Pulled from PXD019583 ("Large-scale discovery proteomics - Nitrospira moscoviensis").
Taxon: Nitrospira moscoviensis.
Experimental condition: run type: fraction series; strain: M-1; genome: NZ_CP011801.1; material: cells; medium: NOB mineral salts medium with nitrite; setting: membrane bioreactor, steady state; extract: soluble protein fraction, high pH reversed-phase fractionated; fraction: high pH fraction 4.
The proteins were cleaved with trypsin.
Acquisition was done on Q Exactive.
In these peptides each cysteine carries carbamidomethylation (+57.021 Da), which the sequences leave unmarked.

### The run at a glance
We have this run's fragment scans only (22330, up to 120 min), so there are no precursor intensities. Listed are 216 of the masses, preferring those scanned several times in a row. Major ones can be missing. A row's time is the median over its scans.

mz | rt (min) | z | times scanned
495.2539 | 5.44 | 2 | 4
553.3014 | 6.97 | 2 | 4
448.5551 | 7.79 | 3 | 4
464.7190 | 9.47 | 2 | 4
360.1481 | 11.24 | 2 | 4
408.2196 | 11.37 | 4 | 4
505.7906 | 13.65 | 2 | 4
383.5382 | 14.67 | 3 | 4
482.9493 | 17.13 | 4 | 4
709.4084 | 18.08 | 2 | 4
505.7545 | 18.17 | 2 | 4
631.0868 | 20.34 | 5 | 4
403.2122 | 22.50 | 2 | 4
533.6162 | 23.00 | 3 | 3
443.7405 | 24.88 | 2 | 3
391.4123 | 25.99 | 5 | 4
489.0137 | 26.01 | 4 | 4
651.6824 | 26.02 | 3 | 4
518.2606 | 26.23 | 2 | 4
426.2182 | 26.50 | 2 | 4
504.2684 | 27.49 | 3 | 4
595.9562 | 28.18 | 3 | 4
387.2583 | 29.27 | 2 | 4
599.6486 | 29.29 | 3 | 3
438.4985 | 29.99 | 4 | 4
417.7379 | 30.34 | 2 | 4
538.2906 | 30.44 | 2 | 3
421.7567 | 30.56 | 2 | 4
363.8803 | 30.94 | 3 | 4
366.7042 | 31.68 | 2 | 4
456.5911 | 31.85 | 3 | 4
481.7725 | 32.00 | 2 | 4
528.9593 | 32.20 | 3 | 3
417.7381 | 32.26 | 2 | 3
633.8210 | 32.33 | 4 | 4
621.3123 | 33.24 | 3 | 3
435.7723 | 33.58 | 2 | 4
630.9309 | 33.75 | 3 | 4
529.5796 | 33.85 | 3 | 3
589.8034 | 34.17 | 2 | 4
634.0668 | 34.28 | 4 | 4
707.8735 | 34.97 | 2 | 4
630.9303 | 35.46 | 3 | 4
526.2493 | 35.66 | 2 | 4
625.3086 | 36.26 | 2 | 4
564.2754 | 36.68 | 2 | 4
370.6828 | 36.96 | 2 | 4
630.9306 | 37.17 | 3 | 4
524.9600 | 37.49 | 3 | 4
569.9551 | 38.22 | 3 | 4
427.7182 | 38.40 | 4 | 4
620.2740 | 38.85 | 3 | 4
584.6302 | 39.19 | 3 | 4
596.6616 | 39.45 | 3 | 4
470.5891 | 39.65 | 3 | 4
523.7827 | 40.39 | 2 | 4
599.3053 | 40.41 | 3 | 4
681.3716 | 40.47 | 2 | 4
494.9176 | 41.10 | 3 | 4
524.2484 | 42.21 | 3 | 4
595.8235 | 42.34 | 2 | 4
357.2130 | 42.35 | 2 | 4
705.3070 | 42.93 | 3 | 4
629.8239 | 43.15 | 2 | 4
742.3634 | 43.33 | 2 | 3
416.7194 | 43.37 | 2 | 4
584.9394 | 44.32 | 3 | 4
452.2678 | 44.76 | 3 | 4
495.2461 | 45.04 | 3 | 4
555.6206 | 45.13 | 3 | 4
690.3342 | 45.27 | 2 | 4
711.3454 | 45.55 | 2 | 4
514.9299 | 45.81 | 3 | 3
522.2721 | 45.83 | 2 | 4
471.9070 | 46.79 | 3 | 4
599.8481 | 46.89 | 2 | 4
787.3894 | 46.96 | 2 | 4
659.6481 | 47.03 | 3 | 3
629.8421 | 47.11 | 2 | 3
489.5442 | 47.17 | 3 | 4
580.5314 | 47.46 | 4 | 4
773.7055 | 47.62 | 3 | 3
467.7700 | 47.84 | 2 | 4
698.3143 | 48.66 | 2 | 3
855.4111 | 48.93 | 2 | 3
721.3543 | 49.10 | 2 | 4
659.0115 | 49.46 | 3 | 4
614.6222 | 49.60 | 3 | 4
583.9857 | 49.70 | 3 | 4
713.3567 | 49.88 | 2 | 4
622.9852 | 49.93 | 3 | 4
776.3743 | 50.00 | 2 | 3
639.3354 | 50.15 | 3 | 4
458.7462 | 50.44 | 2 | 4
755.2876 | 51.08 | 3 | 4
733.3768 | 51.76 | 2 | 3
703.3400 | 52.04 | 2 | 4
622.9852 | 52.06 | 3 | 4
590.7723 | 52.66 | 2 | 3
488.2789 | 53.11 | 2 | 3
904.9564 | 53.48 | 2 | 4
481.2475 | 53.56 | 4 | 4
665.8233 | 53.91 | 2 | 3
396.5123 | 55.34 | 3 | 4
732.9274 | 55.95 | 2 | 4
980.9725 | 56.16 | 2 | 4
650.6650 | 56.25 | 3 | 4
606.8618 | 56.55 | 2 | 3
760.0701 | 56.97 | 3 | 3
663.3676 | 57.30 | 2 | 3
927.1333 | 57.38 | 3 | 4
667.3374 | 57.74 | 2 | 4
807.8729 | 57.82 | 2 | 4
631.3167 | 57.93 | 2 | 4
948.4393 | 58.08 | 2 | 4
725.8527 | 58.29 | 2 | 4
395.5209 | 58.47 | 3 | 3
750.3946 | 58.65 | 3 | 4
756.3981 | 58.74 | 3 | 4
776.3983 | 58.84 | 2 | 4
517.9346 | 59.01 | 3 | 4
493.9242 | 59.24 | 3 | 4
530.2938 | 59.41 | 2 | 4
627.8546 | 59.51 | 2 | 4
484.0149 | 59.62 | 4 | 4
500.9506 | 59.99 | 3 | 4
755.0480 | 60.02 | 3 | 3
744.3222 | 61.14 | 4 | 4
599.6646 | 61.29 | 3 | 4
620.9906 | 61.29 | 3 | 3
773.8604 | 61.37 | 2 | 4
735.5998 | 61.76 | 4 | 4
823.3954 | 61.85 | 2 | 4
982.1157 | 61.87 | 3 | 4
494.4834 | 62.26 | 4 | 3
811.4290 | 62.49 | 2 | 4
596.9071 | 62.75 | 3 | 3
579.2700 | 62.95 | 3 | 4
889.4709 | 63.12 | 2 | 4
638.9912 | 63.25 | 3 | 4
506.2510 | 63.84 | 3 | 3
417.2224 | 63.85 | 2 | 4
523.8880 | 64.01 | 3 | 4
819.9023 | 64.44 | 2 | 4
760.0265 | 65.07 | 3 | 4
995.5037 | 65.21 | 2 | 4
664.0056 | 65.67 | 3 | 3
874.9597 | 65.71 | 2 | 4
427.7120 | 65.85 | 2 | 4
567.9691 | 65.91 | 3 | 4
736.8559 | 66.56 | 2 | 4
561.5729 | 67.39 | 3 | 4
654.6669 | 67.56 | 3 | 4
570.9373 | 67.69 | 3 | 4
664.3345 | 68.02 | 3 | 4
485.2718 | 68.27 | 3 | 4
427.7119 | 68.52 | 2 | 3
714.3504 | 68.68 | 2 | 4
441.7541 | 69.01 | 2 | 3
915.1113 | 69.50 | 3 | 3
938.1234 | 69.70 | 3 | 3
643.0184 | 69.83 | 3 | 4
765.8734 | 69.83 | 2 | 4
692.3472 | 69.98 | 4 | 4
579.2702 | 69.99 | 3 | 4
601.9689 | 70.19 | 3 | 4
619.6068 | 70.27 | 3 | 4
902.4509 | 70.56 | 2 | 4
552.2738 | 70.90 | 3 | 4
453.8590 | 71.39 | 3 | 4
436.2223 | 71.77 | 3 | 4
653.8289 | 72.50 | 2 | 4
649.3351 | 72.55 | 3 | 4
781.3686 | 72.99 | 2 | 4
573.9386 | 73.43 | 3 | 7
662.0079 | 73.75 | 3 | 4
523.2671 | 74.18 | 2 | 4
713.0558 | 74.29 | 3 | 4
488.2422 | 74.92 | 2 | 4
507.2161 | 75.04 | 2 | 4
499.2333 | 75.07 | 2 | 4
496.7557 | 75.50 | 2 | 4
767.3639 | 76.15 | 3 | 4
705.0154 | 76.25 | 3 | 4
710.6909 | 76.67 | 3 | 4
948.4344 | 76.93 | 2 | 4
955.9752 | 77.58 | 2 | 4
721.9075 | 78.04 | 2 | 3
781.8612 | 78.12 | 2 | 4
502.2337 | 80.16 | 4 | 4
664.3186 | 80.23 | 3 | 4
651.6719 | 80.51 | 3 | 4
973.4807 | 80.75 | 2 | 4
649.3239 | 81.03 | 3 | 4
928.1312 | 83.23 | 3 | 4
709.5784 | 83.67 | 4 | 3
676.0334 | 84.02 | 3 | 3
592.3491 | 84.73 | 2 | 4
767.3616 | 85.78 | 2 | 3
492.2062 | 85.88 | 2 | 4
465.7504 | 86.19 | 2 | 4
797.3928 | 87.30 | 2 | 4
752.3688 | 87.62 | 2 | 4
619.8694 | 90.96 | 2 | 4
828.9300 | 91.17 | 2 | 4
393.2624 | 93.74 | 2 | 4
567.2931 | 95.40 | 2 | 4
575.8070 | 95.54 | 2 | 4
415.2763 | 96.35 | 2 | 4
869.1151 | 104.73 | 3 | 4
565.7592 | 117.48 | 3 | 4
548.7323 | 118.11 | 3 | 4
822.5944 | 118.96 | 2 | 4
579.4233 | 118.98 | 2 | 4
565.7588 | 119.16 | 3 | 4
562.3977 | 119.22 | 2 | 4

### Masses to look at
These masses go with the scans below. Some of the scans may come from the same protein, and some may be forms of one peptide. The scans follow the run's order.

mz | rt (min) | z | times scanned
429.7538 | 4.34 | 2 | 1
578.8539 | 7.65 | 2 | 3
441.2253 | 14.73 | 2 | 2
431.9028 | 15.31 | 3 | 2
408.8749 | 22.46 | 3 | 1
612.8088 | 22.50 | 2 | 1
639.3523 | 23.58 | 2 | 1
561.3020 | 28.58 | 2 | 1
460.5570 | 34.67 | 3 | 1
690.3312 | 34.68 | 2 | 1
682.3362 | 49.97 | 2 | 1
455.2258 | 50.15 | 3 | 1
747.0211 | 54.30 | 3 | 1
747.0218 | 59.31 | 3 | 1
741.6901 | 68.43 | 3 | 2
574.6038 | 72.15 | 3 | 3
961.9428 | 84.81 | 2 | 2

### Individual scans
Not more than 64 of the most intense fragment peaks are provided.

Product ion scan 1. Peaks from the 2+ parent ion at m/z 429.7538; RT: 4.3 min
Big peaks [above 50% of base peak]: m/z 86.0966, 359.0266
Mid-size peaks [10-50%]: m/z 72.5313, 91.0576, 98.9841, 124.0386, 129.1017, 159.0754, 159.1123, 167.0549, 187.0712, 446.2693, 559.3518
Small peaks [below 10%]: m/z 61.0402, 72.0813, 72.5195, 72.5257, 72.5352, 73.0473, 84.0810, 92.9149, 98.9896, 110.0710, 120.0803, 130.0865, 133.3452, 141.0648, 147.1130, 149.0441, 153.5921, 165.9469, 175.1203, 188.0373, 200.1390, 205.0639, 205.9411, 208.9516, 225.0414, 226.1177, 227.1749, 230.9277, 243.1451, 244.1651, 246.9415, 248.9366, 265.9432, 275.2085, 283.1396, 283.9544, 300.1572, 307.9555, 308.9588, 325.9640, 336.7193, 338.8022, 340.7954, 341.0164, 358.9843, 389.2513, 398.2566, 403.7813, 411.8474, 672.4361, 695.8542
Fragment matches: [(84.08, "K-NH3 immonium"), (86.10, "L/I immonium"), (129.10, "y1-H2O"), (130.09, "y1-NH3"), (147.11, "y1"), (159.08, "a2"), (187.07, "b2"), (275.21, "y2"), (300.16, "b3"), (336.72, "y6²⁺"), (389.25, "y3"), (446.27, "y4"), (559.35, "y5"), (672.44, "y6")]
Best hit: DAILGNKK
Match confidence: firm
Protein: Viral histone-like protein (hupB, A0A0K2GIF8)

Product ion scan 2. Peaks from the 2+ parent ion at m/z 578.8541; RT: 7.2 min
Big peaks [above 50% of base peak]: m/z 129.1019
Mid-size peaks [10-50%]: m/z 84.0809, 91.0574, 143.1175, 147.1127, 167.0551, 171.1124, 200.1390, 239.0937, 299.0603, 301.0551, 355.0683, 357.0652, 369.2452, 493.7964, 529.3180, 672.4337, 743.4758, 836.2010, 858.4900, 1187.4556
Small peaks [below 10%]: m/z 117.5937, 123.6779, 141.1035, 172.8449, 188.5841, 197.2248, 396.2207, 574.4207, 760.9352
Fragment matches: [(84.08, "K-NH3 immonium"), (129.10, "y1-H2O"), (143.12, "a2"), (147.11, "y1"), (171.11, "b2"), (396.22, "b4-H2O"), (493.80, "y9²⁺"), (529.32, "y10²⁺"), (672.43, "y6"), (743.48, "y7"), (858.49, "y8")]
Best hit: VAKDAILGNKK
Match confidence: firm
Protein: Viral histone-like protein (hupB, A0A0K2GIF8)

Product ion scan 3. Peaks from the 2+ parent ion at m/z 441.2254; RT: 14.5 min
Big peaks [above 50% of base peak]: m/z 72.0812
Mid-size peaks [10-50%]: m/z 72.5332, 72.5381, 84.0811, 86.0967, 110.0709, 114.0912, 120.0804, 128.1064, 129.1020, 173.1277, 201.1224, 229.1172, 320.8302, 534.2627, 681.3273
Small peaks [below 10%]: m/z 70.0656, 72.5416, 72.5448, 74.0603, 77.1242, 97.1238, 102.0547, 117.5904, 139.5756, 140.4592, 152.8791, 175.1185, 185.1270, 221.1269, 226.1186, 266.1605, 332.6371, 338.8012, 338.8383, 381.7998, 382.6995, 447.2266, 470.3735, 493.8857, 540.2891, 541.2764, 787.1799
Fragment matches: [(72.08, "V immonium"), (74.06, "T immonium"), (120.08, "F immonium"), (173.13, "a2"), (175.12, "y1"), (201.12, "b2"), (447.23, "y4"), (534.26, "y5"), (681.33, "y6")]
Best hit: VTFSGNTR
Match confidence: firm
Protein: YCII-related domain-containing protein (NITMOv2_0432, A0A0K2G7D6)

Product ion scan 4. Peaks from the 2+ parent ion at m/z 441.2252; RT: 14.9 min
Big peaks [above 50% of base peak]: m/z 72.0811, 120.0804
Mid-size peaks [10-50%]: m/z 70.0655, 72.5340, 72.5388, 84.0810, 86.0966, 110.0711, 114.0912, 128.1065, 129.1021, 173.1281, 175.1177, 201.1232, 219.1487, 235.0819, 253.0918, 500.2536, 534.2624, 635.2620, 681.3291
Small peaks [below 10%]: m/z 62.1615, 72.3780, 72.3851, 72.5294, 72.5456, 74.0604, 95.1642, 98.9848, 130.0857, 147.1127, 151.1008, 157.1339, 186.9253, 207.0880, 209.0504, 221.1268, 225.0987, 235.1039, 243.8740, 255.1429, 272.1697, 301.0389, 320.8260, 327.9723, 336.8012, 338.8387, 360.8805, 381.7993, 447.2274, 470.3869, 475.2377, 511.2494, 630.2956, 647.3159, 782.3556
The same precursor as scan 3 and at about the same time. Shared peaks include that scan's b2, y1, y4, y5 and y6.
Fragment matches: [(72.08, "V immonium"), (74.06, "T immonium"), (120.08, "F immonium"), (173.13, "a2"), (175.12, "y1"), (201.12, "b2"), (447.23, "y4"), (534.26, "y5"), (681.33, "y6")]
Best hit: VTFSGNTR
Match confidence: firm
Protein: YCII-related domain-containing protein (NITMOv2_0432, A0A0K2G7D6)

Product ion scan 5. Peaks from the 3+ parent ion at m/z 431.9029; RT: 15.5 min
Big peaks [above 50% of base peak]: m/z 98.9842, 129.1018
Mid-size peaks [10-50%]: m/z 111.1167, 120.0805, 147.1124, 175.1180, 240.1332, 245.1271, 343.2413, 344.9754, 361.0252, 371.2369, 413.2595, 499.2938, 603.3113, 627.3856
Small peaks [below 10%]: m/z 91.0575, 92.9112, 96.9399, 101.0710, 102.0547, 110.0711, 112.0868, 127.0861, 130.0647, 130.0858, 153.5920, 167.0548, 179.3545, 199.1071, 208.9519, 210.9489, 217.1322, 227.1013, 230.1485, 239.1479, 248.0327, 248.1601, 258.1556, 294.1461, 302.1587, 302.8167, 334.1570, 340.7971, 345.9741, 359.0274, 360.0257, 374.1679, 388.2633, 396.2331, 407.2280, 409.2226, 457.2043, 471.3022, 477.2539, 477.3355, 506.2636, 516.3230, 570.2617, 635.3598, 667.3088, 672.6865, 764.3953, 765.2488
Fragment matches: [(101.07, "Q immonium"), (102.05, "E immonium"), (112.09, "R-NH3 immonium"), (120.08, "F immonium"), (129.10, "y1-H2O"), (130.09, "y1-NH3"), (147.11, "y1"), (230.15, "y2-CH4SO"), (258.16, "b2"), (294.15, "y2"), (302.16, "y5-CH4SO²⁺"), (334.16, "y5²⁺"), (343.24, "a3"), (371.24, "b3"), (471.30, "a4"), (499.29, "b4"), (570.26, "y4"), (603.31, "y5-CH4SO"), (627.39, "b5"), (667.31, "y5")]
Best hit: RTLQKPFEM[Oxidation]K
Match confidence: firm
Protein: Signal transduction response regulator, receiver domain (NITMOv2_0172, A0A0K2G7M4)

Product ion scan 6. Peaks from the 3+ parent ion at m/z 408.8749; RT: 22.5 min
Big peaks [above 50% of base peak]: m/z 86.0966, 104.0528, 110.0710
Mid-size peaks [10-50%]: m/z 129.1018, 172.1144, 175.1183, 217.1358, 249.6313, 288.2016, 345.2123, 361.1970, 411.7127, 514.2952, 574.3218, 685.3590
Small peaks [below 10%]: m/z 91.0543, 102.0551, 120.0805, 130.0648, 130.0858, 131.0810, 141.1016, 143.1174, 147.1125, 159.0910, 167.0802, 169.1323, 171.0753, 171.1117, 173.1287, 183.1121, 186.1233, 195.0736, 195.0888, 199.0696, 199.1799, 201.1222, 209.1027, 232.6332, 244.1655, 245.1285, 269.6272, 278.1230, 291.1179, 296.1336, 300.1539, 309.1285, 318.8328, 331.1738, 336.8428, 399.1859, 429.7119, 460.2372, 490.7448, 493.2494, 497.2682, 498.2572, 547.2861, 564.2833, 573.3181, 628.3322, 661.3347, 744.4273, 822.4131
Fragment matches: [(86.10, "L/I immonium"), (102.06, "E immonium"), (104.05, "M immonium"), (110.07, "H immonium"), (173.13, "internal LS-CO"), (175.12, "y1"), (183.11, "internal LS-H2O"), (201.12, "internal LS"), (209.10, "internal AH"), (217.14, "a2"), (245.13, "b2"), (278.12, "internal SAH-H2O"), (288.20, "y2"), (296.13, "internal SAH"), (309.13, "internal HGN"), (411.71, "y7²⁺"), (490.74, "y9²⁺"), (497.27, "y4-NH3"), (514.30, "y4"), (547.29, "y10²⁺"), (628.33, "y5"), (685.36, "y6"), (822.41, "y7")]
Best hit: MLSAHGNPELR
Match confidence: firm
Protein: Addiction module antidote protein (NITMOv2_0923, A0A0K2G9T5)

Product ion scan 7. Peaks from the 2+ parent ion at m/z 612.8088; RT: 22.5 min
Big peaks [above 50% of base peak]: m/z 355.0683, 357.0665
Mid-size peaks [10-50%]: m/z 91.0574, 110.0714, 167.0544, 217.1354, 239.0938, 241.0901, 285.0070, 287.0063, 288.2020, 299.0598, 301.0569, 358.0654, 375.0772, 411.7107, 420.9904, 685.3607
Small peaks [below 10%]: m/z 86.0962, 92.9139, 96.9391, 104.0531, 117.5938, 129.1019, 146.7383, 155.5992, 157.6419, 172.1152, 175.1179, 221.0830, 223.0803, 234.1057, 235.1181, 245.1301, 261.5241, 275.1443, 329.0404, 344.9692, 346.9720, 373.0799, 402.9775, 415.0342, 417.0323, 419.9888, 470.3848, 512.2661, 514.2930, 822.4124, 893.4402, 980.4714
The same neutral mass as scan 6, at another charge and at about the same time. Shared peaks include that scan's b2, y1, y2, y4, y6, y7 and y7²⁺.
Fragment matches: [(86.10, "L/I immonium"), (104.05, "M immonium"), (110.07, "H immonium"), (175.12, "y1"), (217.14, "a2"), (245.13, "b2"), (288.20, "y2"), (411.71, "y7²⁺"), (514.29, "y4"), (685.36, "y6"), (822.41, "y7"), (893.44, "y8"), (980.47, "y9")]
Best hit: MLSAHGNPELR
Match confidence: firm
Protein: Addiction module antidote protein (NITMOv2_0923, A0A0K2G9T5)

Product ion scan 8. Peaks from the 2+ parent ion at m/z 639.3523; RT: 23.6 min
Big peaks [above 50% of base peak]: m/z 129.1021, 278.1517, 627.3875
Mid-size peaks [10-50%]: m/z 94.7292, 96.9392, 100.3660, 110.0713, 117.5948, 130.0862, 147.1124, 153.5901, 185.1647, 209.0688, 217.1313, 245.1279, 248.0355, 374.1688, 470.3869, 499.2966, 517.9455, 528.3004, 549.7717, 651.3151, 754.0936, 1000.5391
Relative to scan 5, this peptide measures about 16.00 Da lighter. Recurring here: scan 5's b4, b5 and y1. Shifted by that mass: scan 5's y2 to 278.15, y5 to 651.32.
Fragment matches: [(129.10, "y1-H2O"), (130.09, "y1-NH3"), (147.11, "y1"), (278.15, "y2"), (374.17, "internal PFE"), (499.30, "b4"), (627.39, "b5"), (651.32, "y5"), (1000.54, "b8")]
Best hit: RTLQKPFEMK
Match confidence: good
Protein: Signal transduction response regulator, receiver domain (NITMOv2_0172, A0A0K2G7M4)

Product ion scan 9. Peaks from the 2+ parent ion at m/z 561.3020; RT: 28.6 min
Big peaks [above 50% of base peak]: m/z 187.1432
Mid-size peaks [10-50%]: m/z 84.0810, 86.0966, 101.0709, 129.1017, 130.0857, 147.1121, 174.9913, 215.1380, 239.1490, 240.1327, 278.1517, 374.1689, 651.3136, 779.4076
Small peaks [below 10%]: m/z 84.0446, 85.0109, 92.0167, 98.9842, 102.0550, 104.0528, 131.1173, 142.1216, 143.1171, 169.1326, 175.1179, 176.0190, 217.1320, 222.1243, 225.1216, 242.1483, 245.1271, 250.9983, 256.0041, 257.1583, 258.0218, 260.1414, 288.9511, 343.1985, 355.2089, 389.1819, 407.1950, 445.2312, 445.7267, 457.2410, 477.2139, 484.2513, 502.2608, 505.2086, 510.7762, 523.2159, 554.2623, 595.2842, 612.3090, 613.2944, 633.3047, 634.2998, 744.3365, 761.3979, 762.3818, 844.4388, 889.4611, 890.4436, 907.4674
Compared with scan 8, this peptide measures about 156.10 Da lighter. Shared peaks include that scan's y1, y2 and y5. Moved by the same mass: that scan's b4 to 343.20 (b3 here).
Fragment matches: [(84.04, "E-H2O immonium"), (84.08, "K-NH3 immonium"), (86.10, "L/I immonium"), (101.07, "Q immonium"), (102.06, "E immonium"), (104.05, "M immonium"), (129.10, "y1-H2O"), (130.09, "y1-NH3"), (147.11, "y1"), (187.14, "a2"), (215.14, "b2"), (217.13, "internal PF-CO"), (242.15, "internal LQ"), (245.13, "internal PF"), (257.16, "internal QK"), (260.14, "y2-H2O"), (278.15, "y2"), (343.20, "b3"), (374.17, "internal PFE"), (389.18, "y3-H2O"), (407.20, "y3"), (445.23, "y7-H2O²⁺"), (445.73, "y7-NH3²⁺"), (502.26, "y8-NH3²⁺"), (505.21, "internal PFEM"), (510.78, "y8²⁺"), (554.26, "y4"), (633.30, "y5-H2O"), (651.31, "y5"), (761.40, "y6-H2O"), (762.38, "y6-NH3"), (779.41, "y6"), (889.46, "y7-H2O"), (890.44, "y7-NH3"), (907.47, "y7")]
Best hit: TLQKPFEMK
Match confidence: firm
Protein: Signal transduction response regulator, receiver domain (NITMOv2_0172, A0A0K2G7M4)

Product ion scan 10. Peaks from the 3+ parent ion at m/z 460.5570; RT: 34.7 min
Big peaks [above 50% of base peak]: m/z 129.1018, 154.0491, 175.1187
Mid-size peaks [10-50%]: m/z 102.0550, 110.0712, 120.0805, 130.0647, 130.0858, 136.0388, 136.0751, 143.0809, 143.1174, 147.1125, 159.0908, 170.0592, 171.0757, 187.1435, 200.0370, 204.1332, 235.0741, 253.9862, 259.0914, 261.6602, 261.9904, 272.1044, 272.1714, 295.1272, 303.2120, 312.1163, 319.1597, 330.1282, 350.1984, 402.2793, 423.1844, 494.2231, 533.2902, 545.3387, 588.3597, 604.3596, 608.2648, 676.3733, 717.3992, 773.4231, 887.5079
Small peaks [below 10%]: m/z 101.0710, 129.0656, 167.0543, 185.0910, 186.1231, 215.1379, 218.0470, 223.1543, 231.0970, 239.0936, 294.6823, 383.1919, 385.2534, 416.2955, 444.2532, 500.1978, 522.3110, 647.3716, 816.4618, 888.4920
Fragment matches: [(102.06, "E immonium"), (159.09, "W immonium"), (171.08, "b2-CH4SO"), (175.12, "y1"), (235.07, "b2"), (294.68, "y4²⁺"), (303.21, "y2"), (312.12, "internal EEA-H2O"), (330.13, "internal EEA"), (350.20, "y5-H2O²⁺"), (385.25, "y3-NH3"), (402.28, "y3"), (444.25, "y7²⁺"), (500.20, "b5-CH4SO"), (588.36, "y4"), (717.40, "y5"), (816.46, "y6"), (887.51, "y7")]
Best hit: SM[Oxidation]EEAVEWVKR
Match confidence: firm
Protein: YCII-related domain-containing protein (NITMOv2_0432, A0A0K2G7D6)

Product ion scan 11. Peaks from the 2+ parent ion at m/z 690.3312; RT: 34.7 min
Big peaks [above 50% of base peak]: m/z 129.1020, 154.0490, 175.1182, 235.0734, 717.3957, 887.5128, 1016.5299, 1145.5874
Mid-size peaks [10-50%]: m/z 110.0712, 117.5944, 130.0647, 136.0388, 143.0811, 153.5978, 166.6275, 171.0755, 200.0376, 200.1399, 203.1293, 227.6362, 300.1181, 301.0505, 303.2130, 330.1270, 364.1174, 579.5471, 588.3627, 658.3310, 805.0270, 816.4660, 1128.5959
The same neutral mass as scan 10, at another charge and at about the same time. Shared peaks include scan 10's b2, y1, y2, y4, y5, y6 and y7.
Fragment matches: [(171.08, "b2-CH4SO"), (175.12, "y1"), (235.07, "b2"), (300.12, "b3-CH4SO"), (303.21, "y2"), (330.13, "internal EEA"), (364.12, "b3"), (588.36, "y4"), (658.33, "prec-CH4SO²⁺"), (717.40, "y5"), (816.47, "y6"), (887.51, "y7"), (1145.59, "y9")]
Best hit: SM[Oxidation]EEAVEWVKR
Match confidence: firm
Protein: YCII-related domain-containing protein (NITMOv2_0432, A0A0K2G7D6)

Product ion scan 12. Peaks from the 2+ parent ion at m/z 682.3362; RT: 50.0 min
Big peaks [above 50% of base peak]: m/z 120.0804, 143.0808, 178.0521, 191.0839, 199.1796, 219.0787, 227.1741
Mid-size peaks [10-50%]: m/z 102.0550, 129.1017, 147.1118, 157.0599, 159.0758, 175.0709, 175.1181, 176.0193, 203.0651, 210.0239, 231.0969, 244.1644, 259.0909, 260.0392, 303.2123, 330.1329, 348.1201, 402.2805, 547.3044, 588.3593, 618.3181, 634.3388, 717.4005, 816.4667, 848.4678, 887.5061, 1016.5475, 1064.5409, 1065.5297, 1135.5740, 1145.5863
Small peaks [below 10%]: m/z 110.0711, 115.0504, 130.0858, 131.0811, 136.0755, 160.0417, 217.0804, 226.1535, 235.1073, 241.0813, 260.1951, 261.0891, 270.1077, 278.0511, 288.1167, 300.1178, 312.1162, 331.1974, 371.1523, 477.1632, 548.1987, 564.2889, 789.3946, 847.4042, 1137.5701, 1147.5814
Against scan 11, this peptide measures about 15.99 Da lighter. Recurring here: that scan's y1, y2, y4, y5, y6, y7 and y9. Moved by the same mass: scan 11's b2 to 219.08, b3 to 348.12.
Fragment matches: [(102.06, "E immonium"), (175.12, "y1"), (191.08, "a2"), (219.08, "b2"), (303.21, "y2"), (348.12, "b3"), (402.28, "y3"), (477.16, "b4"), (548.20, "b5"), (564.29, "y9-H2O²⁺"), (588.36, "y4"), (717.40, "y5"), (816.47, "y6"), (887.51, "y7"), (1016.55, "y8"), (1145.59, "y9")]
Best hit: SMEEAVEWVKR
Match confidence: firm
Protein: YCII-related domain-containing protein (NITMOv2_0432, A0A0K2G7D6)
Further peaks fit a co-eluting peptide: LLASETISGTELK (2+, m/z 681.38): y1 147.11, b2 227.17, y2 260.20, y5 547.30, y6 634.34, y8 848.47, y10 1064.54, y11 1135.57

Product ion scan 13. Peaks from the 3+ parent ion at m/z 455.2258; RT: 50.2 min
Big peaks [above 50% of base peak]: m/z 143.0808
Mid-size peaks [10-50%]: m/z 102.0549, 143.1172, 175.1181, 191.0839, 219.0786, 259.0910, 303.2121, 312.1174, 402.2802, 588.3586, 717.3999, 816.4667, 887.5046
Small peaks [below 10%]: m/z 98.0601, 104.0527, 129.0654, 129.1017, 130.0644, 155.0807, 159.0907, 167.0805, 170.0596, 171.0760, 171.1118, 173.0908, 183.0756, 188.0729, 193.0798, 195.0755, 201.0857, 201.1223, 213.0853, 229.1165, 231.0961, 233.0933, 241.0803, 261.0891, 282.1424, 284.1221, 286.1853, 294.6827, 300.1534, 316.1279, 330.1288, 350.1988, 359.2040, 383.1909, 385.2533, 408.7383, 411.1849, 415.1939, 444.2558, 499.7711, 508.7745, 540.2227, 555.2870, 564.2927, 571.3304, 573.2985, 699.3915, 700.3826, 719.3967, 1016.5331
The same neutral mass as scan 12, in a different charge state and at about the same time. Shared peaks include that scan's b2, y1, y2, y3, y4, y5, y6 and y7.
Fragment matches: [(102.05, "E immonium"), (104.05, "M immonium"), (143.12, "internal AV-CO"), (159.09, "W immonium"), (171.11, "internal AV"), (173.09, "internal EA-CO"), (175.12, "y1"), (183.08, "internal EA-H2O"), (191.08, "a2"), (201.09, "internal EA"), (201.12, "internal VE-CO"), (219.08, "b2"), (229.12, "internal VE"), (231.10, "internal EE-CO"), (233.09, "internal ME-CO"), (241.08, "internal EE-H2O"), (259.09, "internal EE"), (261.09, "internal ME"), (282.14, "internal EAV-H2O"), (286.19, "y2-NH3"), (294.68, "y4²⁺"), (300.15, "internal EAV"), (303.21, "y2"), (312.12, "internal EEA-H2O"), (316.13, "internal EW"), (330.13, "internal EEA"), (350.20, "y5-H2O²⁺"), (359.20, "y5²⁺"), (385.25, "y3-NH3"), (402.28, "y3"), (408.74, "y6²⁺"), (415.19, "internal VEW"), (444.26, "y7²⁺"), (499.77, "y8-H2O²⁺"), (508.77, "y8²⁺"), (564.29, "y9-H2O²⁺"), (571.33, "y4-NH3"), (573.30, "y9²⁺"), (588.36, "y4"), (699.39, "y5-H2O"), (717.40, "y5"), (816.47, "y6"), (887.50, "y7")]
Best hit: SMEEAVEWVKR
Match confidence: firm
Protein: YCII-related domain-containing protein (NITMOv2_0432, A0A0K2G7D6)

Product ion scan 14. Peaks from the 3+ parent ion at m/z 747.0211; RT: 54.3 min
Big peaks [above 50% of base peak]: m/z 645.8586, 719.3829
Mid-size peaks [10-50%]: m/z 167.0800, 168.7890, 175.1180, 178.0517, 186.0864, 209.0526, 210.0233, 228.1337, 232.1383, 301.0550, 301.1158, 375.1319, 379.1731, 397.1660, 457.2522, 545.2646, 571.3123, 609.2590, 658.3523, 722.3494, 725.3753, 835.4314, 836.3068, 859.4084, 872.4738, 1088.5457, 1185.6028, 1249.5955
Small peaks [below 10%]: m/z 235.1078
Fragment matches: [(175.12, "y1"), (228.13, "internal AGV"), (232.14, "y2"), (379.17, "y3"), (545.26, "y5-CH4SO"), (609.26, "y5"), (722.35, "y6"), (835.43, "y7"), (859.41, "b9"), (872.47, "y8-CH4SO"), (1088.55, "y10-CH4SO"), (1185.60, "y11-CH4SO"), (1249.60, "y11")]
Best hit: ATKDSEAGVMPSETLLTEM[Oxidation]GR
Match confidence: good
Protein: YCII-related domain-containing protein (NITMOv2_0432, A0A0K2G7D6)

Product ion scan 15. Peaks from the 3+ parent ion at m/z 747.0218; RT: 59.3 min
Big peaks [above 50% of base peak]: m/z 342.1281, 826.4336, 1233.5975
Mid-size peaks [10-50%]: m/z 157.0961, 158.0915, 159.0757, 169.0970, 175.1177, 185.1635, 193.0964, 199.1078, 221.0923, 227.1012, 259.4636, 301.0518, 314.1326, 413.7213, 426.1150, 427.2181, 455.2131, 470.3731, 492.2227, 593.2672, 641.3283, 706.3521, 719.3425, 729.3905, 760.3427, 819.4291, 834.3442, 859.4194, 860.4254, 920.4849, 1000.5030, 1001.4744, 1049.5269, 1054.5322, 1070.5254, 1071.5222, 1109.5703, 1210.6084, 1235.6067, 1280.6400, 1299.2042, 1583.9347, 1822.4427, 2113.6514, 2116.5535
Fragment matches: [(158.09, "y1-NH3"), (175.12, "y1"), (314.13, "internal PSE"), (492.22, "y4"), (593.27, "y5"), (706.35, "y6"), (760.34, "b8"), (819.43, "y7"), (859.42, "b9"), (920.48, "y8"), (1049.53, "y9"), (1233.60, "y11")]
Best hit: ATKDSEAGVM[Oxidation]PSETLLTEMGR
Match confidence: firm
Protein: YCII-related domain-containing protein (NITMOv2_0432, A0A0K2G7D6)

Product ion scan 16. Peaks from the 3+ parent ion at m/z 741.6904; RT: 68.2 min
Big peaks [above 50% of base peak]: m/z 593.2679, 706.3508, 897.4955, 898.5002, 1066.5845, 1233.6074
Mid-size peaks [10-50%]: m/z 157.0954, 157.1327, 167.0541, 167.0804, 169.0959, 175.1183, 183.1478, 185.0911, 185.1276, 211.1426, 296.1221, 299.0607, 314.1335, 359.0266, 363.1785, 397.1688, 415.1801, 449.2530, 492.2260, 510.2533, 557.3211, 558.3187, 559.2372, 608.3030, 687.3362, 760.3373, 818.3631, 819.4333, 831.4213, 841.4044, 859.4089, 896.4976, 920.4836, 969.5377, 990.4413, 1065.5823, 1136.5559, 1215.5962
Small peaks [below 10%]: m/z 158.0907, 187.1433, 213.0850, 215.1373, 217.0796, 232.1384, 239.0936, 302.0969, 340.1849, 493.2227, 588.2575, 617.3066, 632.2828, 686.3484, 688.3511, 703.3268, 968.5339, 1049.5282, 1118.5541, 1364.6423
Compared with scan 14, this peptide measures about 15.99 Da lighter. The peaks in common include scan 14's b9, y1 and y2. Moved by the same mass: scan 14's y3 to 363.18, y5 to 593.27, y6 to 706.35, y7 to 819.43, y11 to 1233.61.
Fragment matches: [(157.10, "internal GV"), (158.09, "y1-NH3"), (167.08, "internal PS-H2O"), (175.12, "y1"), (185.09, "internal PS"), (187.14, "internal TL-CO"), (215.14, "internal TL"), (217.08, "internal SE"), (232.14, "y2"), (296.12, "internal PSE-H2O"), (314.13, "internal PSE"), (363.18, "y3"), (415.18, "internal PSET"), (492.23, "y4"), (593.27, "y5"), (608.30, "y11-H2O²⁺"), (617.31, "y11²⁺"), (632.28, "b6"), (688.35, "y6-H2O"), (703.33, "b7"), (706.35, "y6"), (760.34, "b8"), (819.43, "y7"), (831.42, "a9"), (841.40, "b9-H2O"), (859.41, "b9"), (920.48, "y8"), (990.44, "b10"), (1049.53, "y9"), (1118.55, "y10-H2O"), (1136.56, "y10"), (1215.60, "y11-H2O"), (1233.61, "y11"), (1364.64, "y12")]
Best hit: ATKDSEAGVMPSETLLTEMGR
Match confidence: firm
Protein: YCII-related domain-containing protein (NITMOv2_0432, A0A0K2G7D6)

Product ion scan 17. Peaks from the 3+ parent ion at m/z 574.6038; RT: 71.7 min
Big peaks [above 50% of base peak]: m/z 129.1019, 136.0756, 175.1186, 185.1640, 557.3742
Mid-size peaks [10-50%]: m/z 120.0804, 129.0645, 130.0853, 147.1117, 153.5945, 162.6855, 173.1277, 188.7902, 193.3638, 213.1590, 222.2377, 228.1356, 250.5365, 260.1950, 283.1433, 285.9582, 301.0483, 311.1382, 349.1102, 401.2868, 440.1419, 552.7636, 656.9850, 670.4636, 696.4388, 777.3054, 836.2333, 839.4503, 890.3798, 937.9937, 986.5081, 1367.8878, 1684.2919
Fragment matches: none
Best hit: not identified

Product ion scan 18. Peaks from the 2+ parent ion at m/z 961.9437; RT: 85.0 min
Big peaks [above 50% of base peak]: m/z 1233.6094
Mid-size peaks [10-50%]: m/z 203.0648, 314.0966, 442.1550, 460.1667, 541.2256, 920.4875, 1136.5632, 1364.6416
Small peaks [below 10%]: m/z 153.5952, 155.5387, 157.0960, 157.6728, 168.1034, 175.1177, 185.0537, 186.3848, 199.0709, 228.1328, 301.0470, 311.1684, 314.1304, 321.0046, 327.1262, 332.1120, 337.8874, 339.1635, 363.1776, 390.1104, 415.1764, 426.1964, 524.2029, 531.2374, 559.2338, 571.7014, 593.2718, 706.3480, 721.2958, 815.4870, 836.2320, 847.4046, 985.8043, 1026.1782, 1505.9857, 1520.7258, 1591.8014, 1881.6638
Compared with scan 16, this peptide measures about 300.18 Da lighter. The peaks in common include scan 16's y1, y3, y5, y6, y8, y10, y11 and y12. Shifted by that mass: scan 16's b6 to 332.11 (b3 here), b8 to 460.17 (b5 here), b9 to 559.23 (b6 here).
Fragment matches: [(157.10, "internal GV"), (175.12, "y1"), (185.05, "b2-H2O"), (203.06, "b2"), (228.13, "internal AGV"), (314.10, "b3-H2O"), (332.11, "b3"), (363.18, "y3"), (442.16, "b5-H2O"), (460.17, "b5"), (531.24, "a6"), (541.23, "b6-H2O"), (559.23, "b6"), (593.27, "y5"), (706.35, "y6"), (920.49, "y8"), (1136.56, "y10"), (1233.61, "y11"), (1364.64, "y12"), (1520.73, "y14"), (1591.80, "y15")]
Best hit: DSEAGVMPSETLLTEMGR
Match confidence: firm
Protein: YCII-related domain-containing protein (NITMOv2_0432, A0A0K2G7D6)

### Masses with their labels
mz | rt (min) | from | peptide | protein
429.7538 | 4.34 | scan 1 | DAILGNKK | hupB
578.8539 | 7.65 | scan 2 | VAKDAILGNKK | hupB
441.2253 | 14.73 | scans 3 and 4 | VTFSGNTR | YCII-related domain-containing protein (A0A0K2G7D6)
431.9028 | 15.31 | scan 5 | RTLQKPFEM[Oxidation]K | Signal transduction response regulator, receiver domain (A0A0K2G7M4)
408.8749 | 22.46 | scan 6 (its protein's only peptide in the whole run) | MLSAHGNPELR | Addiction module antidote protein (A0A0K2G9T5) (rests on one peptide)
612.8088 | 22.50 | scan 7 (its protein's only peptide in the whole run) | MLSAHGNPELR | Addiction module antidote protein (A0A0K2G9T5) (rests on one peptide)
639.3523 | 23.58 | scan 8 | RTLQKPFEMK | Signal transduction response regulator, receiver domain (A0A0K2G7M4)
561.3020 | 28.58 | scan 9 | TLQKPFEMK | Signal transduction response regulator, receiver domain (A0A0K2G7M4)
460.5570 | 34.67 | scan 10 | SM[Oxidation]EEAVEWVKR | YCII-related domain-containing protein (A0A0K2G7D6)
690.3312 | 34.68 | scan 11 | SM[Oxidation]EEAVEWVKR | YCII-related domain-containing protein (A0A0K2G7D6)
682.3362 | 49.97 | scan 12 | SMEEAVEWVKR | YCII-related domain-containing protein (A0A0K2G7D6)
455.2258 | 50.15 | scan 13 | SMEEAVEWVKR | YCII-related domain-containing protein (A0A0K2G7D6)
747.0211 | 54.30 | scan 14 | ATKDSEAGVMPSETLLTEM[Oxidation]GR | YCII-related domain-containing protein (A0A0K2G7D6)
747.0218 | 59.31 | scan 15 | ATKDSEAGVM[Oxidation]PSETLLTEMGR | YCII-related domain-containing protein (A0A0K2G7D6)
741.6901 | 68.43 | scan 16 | ATKDSEAGVMPSETLLTEMGR | YCII-related domain-containing protein (A0A0K2G7D6)
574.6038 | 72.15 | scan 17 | no label | -
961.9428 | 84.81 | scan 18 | DSEAGVMPSETLLTEMGR | YCII-related domain-containing protein (A0A0K2G7D6)

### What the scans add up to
- Scans 1 and 2: 2 peptides of Viral histone-like protein (hupB, A0A0K2GIF8). These scans cover residues 86-96 of its 96 residues.
- Scans 3, 4, 10, 11, 12, 13, 14, 15, 16 and 18: 4 peptides of YCII-related domain-containing protein (NITMOv2_0432, A0A0K2G7D6). These scans cover residues 9-29, 55-62 and 86-96 of its 143 residues.
- Scans 5, 8 and 9: 2 peptides of Signal transduction response regulator, receiver domain (NITMOv2_0172, A0A0K2G7M4). These scans cover residues 102-111 of its 123 residues.